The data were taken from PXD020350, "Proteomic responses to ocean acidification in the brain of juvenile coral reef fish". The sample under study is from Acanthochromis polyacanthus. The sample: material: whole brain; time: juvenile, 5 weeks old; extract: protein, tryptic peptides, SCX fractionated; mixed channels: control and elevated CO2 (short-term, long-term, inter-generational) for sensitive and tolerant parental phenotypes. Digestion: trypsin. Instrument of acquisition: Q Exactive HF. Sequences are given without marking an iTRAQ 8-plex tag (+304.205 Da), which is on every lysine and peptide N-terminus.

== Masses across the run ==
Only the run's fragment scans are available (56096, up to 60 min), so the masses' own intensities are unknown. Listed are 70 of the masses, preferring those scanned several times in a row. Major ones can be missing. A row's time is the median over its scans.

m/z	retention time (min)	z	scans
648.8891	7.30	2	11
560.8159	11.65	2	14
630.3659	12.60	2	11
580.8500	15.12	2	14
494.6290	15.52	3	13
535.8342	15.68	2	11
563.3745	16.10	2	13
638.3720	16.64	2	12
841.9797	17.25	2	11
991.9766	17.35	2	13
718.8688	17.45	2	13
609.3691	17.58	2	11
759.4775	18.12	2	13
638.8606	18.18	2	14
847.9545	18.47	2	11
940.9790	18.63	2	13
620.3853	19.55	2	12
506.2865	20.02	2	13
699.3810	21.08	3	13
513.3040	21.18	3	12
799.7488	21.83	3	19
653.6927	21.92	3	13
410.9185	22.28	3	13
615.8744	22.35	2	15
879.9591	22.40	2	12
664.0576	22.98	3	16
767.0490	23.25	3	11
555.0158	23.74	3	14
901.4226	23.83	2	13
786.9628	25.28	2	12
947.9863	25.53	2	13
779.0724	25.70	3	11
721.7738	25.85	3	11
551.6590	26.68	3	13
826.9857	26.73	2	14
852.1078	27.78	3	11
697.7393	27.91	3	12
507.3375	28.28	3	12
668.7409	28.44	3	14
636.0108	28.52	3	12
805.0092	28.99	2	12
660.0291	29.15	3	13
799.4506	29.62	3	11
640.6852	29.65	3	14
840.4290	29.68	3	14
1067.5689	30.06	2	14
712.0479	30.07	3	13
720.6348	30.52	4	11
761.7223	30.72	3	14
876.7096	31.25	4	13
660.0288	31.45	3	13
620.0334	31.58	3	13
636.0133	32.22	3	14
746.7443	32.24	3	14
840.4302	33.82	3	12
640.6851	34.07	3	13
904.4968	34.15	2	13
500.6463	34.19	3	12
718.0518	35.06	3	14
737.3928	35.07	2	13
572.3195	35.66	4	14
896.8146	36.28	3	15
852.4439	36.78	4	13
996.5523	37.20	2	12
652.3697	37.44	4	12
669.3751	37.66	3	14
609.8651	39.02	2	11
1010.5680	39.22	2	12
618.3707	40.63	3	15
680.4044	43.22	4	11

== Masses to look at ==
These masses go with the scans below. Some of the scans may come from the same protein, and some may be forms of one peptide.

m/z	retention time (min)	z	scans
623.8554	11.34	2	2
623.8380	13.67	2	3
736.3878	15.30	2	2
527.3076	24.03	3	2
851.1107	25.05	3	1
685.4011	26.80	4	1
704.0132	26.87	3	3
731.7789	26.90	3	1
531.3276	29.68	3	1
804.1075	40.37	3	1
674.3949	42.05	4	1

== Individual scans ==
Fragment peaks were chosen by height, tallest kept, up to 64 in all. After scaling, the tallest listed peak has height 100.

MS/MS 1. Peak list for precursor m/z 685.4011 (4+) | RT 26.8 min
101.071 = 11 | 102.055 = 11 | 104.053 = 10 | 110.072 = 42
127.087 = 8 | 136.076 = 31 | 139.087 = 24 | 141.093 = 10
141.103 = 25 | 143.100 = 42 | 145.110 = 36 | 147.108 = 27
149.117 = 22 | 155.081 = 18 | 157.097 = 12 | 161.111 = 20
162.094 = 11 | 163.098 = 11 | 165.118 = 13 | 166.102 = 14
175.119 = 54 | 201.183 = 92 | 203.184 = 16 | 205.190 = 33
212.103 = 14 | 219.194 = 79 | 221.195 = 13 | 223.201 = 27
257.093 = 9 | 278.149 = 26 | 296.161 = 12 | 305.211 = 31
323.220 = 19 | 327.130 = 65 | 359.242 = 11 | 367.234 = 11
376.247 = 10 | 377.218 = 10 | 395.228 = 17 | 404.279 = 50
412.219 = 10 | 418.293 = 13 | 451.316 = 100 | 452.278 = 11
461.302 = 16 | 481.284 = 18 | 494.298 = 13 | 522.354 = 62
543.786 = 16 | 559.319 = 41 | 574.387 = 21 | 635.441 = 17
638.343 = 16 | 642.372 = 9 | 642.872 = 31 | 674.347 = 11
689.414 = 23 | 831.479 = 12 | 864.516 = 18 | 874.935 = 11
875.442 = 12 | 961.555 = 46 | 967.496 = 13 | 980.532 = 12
Peptide: unknown

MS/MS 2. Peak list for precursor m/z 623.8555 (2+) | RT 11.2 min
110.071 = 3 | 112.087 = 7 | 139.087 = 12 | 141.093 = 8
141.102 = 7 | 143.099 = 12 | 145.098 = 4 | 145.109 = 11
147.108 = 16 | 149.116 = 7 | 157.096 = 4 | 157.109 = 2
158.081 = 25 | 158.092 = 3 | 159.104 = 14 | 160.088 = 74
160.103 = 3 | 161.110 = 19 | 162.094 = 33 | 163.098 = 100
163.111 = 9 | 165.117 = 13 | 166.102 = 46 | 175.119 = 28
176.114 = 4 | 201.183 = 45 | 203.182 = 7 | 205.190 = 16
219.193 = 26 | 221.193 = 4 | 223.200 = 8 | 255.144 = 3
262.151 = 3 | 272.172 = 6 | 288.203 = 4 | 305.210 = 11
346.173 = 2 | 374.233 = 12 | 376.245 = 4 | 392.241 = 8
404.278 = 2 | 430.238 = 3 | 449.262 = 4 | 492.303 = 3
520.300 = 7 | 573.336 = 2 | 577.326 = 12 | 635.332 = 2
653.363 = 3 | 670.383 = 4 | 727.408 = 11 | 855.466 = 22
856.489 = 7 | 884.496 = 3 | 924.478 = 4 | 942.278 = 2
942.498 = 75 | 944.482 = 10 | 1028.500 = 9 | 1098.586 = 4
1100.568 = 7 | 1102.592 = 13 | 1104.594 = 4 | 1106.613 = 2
Peptide: SGAGPPITSR
Probability: 90%
From: Neural cell adhesion molecule L1.1-like (A0A3Q1ENK4)
Fragment matches: immonium R-NH3 (112.087), y1-H2O (157.109), y1-NH3 (158.092), y1 (175.119), y2 (262.151), whole tag (305.210), y3-NH3 (346.173), b1 (392.241), b2 (449.262), a3 (492.303), b3 (520.300), y5 (573.336), b4 (577.326), y6-NH3 (653.363), y6 (670.383), y7 (727.408), y9 (855.466)

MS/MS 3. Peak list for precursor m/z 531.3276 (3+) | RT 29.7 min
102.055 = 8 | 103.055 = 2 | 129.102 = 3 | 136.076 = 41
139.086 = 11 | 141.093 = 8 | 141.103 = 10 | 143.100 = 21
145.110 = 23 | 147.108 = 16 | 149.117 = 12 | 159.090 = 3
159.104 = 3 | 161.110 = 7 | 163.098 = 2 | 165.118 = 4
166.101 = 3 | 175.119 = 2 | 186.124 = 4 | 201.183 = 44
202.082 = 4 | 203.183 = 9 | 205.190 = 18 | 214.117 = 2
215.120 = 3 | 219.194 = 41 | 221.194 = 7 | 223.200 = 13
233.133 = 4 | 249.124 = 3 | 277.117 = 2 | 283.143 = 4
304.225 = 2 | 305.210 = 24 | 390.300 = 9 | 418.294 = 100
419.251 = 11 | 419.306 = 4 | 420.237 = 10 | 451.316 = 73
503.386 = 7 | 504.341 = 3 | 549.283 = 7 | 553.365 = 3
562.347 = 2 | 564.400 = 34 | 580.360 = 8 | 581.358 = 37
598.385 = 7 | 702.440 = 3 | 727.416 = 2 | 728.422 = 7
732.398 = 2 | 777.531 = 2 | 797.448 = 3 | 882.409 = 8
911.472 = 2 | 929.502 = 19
Peptide: LYFSNVLK
Probability: 99%
From: Neural cell adhesion molecule L1.1-like (A0A3Q1ENK4)
Fragment matches: immonium Y (136.076), NV-CO internal (186.124), SN internal (202.082), NV internal (214.117), whole tag (305.210), a1 (390.300), b1 (418.294), y1 (451.316), a2 (553.365), y2 (564.400), b2 (581.358), b3 (728.422), b4-H2O (797.448), b5 (929.502)

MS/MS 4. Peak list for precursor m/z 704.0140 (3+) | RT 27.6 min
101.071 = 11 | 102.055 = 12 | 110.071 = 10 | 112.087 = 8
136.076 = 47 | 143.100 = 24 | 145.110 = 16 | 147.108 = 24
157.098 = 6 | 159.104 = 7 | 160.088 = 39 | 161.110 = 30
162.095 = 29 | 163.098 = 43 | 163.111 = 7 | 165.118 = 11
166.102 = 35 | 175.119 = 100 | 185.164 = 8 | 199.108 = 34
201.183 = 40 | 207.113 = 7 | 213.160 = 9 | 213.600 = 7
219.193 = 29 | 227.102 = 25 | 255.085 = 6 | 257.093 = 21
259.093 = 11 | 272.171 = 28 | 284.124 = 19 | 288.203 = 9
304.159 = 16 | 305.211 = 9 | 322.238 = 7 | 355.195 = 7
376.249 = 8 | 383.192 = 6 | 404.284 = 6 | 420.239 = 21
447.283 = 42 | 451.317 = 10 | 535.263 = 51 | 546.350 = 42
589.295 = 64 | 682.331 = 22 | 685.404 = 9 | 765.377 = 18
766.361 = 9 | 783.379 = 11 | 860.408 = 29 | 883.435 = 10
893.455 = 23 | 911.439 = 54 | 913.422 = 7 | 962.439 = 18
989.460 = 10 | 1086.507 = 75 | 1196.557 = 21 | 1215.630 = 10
Peptide: not identified

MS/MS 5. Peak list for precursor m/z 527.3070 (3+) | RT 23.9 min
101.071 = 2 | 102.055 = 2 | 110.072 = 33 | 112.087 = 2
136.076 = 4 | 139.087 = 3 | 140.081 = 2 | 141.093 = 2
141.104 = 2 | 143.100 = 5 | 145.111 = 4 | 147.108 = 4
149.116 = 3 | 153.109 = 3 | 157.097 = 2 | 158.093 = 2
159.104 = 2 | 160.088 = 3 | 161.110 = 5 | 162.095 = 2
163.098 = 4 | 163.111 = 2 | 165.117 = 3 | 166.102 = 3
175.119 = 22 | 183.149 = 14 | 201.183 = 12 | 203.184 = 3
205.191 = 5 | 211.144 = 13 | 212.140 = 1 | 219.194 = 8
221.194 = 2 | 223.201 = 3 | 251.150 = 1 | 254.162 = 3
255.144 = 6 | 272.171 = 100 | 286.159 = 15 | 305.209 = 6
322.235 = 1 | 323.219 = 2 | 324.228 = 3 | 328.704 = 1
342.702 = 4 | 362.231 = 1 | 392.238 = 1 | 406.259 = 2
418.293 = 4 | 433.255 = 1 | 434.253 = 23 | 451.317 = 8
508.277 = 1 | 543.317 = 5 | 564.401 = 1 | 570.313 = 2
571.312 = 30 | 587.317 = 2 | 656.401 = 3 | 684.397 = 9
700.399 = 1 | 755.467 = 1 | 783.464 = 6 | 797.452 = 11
Peptide: EHLVPLLSDPR
Probability: 99%
From: Neural cell adhesion molecule L1.1-like (A0A3Q1ENK4)
Fragment matches: immonium E (102.055), immonium H (110.072), immonium R-NH3 (112.087), y1-NH3 (158.093), y1 (175.119), PL-CO internal (183.149), PL internal (211.144), HL internal (251.150), y2-H2O (254.162), y2-NH3 (255.144), y2 (272.171), b2 2+ (286.159), PLL internal (324.228), b3 2+ (342.702), b4 2+ (392.238), a1 (406.259), b1 (434.253), a2 (543.317), b2 (571.312), y5 (587.317), a3 (656.401), b3 (684.397), y6 (700.399), a4 (755.467), b4 (783.464), y7 (797.452)

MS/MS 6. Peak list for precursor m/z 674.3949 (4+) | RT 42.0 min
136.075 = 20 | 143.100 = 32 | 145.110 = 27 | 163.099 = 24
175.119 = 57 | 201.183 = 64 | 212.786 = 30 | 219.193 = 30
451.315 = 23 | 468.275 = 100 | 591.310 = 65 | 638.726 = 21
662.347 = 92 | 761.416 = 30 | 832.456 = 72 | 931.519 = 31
Peptide: YPKPDQLLSLVAVAVETSR
Probability: 90%
From: ADP-ribosylarginine hydrolase (A0A3Q1EKA2)
Fragment matches: immonium Y (136.075), y1 (175.119), b1 (468.275), y5 (591.310), y6 (662.347), y7 (761.416), y8 (832.456), y9 (931.519)

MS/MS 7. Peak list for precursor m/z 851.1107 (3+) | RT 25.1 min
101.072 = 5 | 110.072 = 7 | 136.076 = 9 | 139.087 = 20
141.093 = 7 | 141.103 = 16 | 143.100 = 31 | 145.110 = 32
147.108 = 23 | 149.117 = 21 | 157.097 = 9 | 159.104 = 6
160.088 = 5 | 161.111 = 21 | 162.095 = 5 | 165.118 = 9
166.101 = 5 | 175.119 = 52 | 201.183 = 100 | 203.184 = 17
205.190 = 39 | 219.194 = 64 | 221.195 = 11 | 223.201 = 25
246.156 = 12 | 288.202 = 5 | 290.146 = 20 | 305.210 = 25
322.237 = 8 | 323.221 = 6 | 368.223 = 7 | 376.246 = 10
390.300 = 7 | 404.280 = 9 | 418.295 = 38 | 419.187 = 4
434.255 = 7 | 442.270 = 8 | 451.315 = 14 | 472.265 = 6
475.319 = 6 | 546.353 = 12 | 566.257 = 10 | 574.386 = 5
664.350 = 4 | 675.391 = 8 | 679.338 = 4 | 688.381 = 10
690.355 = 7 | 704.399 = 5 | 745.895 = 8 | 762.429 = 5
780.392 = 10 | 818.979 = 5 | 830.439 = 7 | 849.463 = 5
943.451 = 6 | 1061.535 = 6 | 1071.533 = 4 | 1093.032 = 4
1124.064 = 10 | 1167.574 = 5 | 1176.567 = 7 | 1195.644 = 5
Peptide: LQESSPDDKYTIFEDR
Probability: 99%
From: Neural cell adhesion molecule L1.1-like (A0A3Q1ENK4)
Fragment matches: immonium Q (101.072), immonium Y (136.076), y1 (175.119), y2 (290.146), whole tag (305.210), a1 (390.300), b1 (418.295), y3 (419.187), b2 (546.353), y4 (566.257), b3 (675.391), y5 (679.338), y8 2+ (688.381), y9 2+ (745.895), b4 (762.429), y6 (780.392), b5 (849.463), y7 (943.451), b7 (1061.535), b8 (1176.567)

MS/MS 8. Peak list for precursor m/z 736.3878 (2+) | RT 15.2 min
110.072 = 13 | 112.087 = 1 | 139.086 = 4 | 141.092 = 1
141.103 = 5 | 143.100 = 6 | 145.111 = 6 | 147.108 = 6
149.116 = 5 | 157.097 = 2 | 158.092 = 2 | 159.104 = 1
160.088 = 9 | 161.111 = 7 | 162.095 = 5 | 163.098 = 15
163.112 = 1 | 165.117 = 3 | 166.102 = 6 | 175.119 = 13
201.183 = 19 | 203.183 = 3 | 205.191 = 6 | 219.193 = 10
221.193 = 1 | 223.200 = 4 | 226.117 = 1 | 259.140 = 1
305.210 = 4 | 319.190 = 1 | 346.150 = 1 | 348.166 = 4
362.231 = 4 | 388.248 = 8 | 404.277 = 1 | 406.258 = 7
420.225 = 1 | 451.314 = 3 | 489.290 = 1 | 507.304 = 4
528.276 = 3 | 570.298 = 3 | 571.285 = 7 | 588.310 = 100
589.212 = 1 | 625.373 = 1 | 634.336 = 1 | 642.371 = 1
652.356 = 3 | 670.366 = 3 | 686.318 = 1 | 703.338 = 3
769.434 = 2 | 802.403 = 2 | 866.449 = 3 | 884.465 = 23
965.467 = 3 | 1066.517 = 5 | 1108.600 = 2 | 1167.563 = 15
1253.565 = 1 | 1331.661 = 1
Peptide: TTYVDPAGSTR
Probability: 99%
From: ADP-sugar pyrophosphatase (A0A3Q1G382)
Fragment matches: immonium R-NH3 (112.087), y1-NH3 (158.092), y1 (175.119), PAG internal (226.117), y2-NH3 (259.140), whole tag (305.210), b1 (406.258), y4 (420.225), b2-H2O (489.290), b2 (507.304), y6-H2O (570.298), y6-NH3 (571.285), y6 (588.310), a3 (642.371), b3-H2O (652.356), b3 (670.366), y7-NH3 (686.318), y7 (703.338), b4 (769.434), y8 (802.403), b5-H2O (866.449), b5 (884.465), y9 (965.467), y10 (1066.517)

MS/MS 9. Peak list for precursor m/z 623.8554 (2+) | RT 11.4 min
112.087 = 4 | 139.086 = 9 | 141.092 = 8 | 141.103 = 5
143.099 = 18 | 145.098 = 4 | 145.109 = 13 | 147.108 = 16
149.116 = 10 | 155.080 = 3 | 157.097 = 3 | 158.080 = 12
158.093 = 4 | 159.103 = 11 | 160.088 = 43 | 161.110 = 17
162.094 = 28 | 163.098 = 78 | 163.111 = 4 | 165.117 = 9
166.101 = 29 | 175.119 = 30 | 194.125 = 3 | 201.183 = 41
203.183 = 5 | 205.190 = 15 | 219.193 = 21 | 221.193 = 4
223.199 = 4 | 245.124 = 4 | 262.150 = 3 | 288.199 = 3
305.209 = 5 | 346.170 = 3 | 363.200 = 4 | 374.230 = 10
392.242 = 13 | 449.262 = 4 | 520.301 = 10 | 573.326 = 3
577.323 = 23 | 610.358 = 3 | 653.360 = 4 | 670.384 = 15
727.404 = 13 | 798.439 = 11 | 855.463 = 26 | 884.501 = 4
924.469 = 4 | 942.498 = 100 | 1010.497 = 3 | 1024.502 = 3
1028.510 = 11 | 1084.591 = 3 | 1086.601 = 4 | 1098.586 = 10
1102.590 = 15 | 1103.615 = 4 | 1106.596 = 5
Same precursor as scan 2 and at about the same time. Recurring here: scan 2's b3, b4, y1, y2, y5, y6, y7 and y9.
Peptide: SGAGPPITSR
Probability: 99%
From: Neural cell adhesion molecule L1.1-like (A0A3Q1ENK4)
Fragment matches: immonium R-NH3 (112.087), y1-NH3 (158.093), y1 (175.119), y2-NH3 (245.124), y2 (262.150), whole tag (305.209), y3-NH3 (346.170), y3 (363.200), b1 (392.242), b2 (449.262), b3 (520.301), y5 (573.326), b4 (577.323), y6-NH3 (653.360), y6 (670.384), y7 (727.404), y8 (798.439), y9 (855.463), b7 (884.501)

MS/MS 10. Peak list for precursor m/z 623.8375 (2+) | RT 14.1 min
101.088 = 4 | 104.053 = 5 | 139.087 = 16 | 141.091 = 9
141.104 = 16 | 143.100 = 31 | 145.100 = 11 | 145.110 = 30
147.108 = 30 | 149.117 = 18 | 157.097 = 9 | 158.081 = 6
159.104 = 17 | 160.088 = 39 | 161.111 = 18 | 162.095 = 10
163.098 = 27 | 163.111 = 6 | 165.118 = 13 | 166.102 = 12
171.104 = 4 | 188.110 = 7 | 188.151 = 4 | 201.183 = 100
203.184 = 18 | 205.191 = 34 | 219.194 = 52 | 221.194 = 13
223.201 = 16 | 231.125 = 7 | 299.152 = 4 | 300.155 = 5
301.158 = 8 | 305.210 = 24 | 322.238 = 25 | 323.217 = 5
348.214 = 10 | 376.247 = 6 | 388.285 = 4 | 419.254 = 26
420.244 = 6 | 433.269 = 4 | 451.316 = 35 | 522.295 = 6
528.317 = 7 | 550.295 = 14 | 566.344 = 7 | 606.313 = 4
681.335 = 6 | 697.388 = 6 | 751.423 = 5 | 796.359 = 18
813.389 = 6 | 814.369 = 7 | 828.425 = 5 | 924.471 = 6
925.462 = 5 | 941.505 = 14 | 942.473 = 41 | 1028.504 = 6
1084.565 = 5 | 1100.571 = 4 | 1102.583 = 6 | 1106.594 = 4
Peptide: not identified

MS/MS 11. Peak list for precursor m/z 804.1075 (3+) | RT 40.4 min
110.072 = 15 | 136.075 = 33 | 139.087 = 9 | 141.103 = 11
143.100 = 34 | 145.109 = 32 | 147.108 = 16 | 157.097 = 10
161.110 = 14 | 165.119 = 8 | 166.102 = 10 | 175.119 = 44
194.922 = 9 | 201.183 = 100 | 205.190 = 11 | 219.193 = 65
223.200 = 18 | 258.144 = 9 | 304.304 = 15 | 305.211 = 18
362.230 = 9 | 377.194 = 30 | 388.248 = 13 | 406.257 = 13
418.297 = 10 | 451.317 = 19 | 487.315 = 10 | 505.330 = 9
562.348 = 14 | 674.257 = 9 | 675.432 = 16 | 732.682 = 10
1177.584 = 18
Peptide: no confident match

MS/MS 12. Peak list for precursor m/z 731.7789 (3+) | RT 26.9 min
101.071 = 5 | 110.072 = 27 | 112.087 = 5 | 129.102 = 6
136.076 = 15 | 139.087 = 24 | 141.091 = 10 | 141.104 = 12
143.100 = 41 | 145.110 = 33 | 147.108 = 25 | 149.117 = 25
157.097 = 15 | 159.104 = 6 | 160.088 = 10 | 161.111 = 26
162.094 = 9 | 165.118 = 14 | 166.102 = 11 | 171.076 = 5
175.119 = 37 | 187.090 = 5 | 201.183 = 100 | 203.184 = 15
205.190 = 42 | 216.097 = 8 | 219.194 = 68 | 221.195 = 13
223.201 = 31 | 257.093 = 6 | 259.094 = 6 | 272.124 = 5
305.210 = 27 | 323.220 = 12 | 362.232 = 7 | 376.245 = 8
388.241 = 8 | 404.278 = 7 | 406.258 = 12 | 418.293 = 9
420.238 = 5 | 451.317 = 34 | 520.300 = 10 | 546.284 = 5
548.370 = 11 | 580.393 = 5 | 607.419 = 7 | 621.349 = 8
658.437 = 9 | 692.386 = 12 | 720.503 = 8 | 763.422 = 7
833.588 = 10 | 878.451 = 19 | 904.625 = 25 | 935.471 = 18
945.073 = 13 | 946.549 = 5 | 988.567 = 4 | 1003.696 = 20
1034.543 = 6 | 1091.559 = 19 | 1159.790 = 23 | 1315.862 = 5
Peptide: TNTAADGVGVVALLKR
Probability: 99%
From: ADP-sugar pyrophosphatase (A0A3Q1G382)
Fragment matches: immonium R-NH3 (112.087), y1 (175.119), DGV internal (272.124), whole tag (305.210), b1 (406.258), b2 (520.300), y8 2+ (580.393), y2 (607.419), b3 (621.349), y10 2+ (658.437), b4 (692.386), y3 (720.503), b5 (763.422), y4 (833.588), b6 (878.451), y5 (904.625), b7 (935.471), y6 (1003.696), b8 (1034.543), b9 (1091.559), y8 (1159.790), y10 (1315.862)

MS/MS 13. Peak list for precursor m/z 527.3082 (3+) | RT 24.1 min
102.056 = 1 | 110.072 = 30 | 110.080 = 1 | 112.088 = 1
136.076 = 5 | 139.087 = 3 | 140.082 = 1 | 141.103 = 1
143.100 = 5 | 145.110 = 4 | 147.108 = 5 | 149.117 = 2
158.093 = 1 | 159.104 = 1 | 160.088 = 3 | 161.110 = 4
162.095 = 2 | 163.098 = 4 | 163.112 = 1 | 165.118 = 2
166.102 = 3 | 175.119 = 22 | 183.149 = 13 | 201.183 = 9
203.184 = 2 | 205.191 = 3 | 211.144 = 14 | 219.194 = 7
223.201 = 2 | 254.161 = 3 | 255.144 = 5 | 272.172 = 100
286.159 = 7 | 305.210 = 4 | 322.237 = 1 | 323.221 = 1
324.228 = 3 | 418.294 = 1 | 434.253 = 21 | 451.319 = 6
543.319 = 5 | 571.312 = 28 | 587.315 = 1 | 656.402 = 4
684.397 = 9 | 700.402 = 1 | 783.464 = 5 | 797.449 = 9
Same precursor as scan 5 and at about the same time. Shared peaks include that scan's b2 2+, b3, b4, y1, y2, y5, y6 and y7.
Peptide: EHLVPLLSDPR
Probability: 99%
From: Neural cell adhesion molecule L1.1-like (A0A3Q1ENK4)
Fragment matches: immonium E (102.056), immonium H (110.072), immonium R-NH3 (112.088), y1-NH3 (158.093), y1 (175.119), PL-CO internal (183.149), PL internal (211.144), y2-H2O (254.161), y2-NH3 (255.144), y2 (272.172), b2 2+ (286.159), whole tag (305.210), PLL internal (324.228), b1 (434.253), a2 (543.319), b2 (571.312), y5 (587.315), a3 (656.402), b3 (684.397), y6 (700.402), b4 (783.464), y7 (797.449)

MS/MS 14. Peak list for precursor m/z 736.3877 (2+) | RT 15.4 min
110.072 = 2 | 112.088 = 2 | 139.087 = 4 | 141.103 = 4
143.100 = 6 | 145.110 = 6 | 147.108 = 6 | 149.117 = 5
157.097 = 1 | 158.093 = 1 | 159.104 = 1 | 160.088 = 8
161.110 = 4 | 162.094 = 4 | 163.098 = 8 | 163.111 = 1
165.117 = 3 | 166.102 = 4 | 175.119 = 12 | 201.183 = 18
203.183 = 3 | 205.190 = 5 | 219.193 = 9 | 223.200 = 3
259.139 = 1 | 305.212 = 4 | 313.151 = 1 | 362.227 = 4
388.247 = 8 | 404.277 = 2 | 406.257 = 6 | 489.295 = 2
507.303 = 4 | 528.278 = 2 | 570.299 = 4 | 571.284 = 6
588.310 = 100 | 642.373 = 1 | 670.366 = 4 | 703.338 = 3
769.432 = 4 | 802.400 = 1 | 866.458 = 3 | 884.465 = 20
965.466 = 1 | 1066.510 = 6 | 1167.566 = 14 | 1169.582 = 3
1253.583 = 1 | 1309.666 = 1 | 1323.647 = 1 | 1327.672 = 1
Same precursor as scan 8 and at about the same time. Shared peaks include scan 8's b4, b5, y1, y6, y7, y8, y9 and y10.
Peptide: TTYVDPAGSTR
Probability: 99%
From: ADP-sugar pyrophosphatase (A0A3Q1G382)
Fragment matches: immonium R-NH3 (112.088), y1-NH3 (158.093), y1 (175.119), y2-NH3 (259.139), whole tag (305.212), PAGS internal (313.151), b1 (406.257), b2-H2O (489.295), b2 (507.303), y6-H2O (570.299), y6-NH3 (571.284), y6 (588.310), a3 (642.373), b3 (670.366), y7 (703.338), b4 (769.432), y8 (802.400), b5-H2O (866.458), b5 (884.465), y9 (965.466), y10 (1066.510)

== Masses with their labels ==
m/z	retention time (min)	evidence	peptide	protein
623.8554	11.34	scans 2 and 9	SGAGPPITSR	Neural cell adhesion molecule L1.1-like (A0A3Q1ENK4)
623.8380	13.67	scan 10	unknown	-
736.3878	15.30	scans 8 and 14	TTYVDPAGSTR	ADP-sugar pyrophosphatase (A0A3Q1G382)
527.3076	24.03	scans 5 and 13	EHLVPLLSDPR	Neural cell adhesion molecule L1.1-like (A0A3Q1ENK4)
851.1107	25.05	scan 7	LQESSPDDKYTIFEDR	Neural cell adhesion molecule L1.1-like (A0A3Q1ENK4)
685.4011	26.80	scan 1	unknown	-
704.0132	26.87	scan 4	unknown	-
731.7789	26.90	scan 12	TNTAADGVGVVALLKR	ADP-sugar pyrophosphatase (A0A3Q1G382)
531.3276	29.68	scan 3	LYFSNVLK	Neural cell adhesion molecule L1.1-like (A0A3Q1ENK4)
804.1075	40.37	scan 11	unknown	-
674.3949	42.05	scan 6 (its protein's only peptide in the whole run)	YPKPDQLLSLVAVAVETSR	ADP-ribosylarginine hydrolase (A0A3Q1EKA2) (rests on one peptide)

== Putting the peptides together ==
- Scans 2, 3, 5, 7, 9 and 13: 4 peptides of Neural cell adhesion molecule L1.1-like (A0A3Q1ENK4). These scans cover residues 146-153, 427-437, 501-516 and 921-930 of its 1169 residues.
- Scans 8, 12 and 14: 2 peptides of ADP-sugar pyrophosphatase (A0A3Q1G382). These scans cover residues 31-41 and 53-68 of its 181 residues.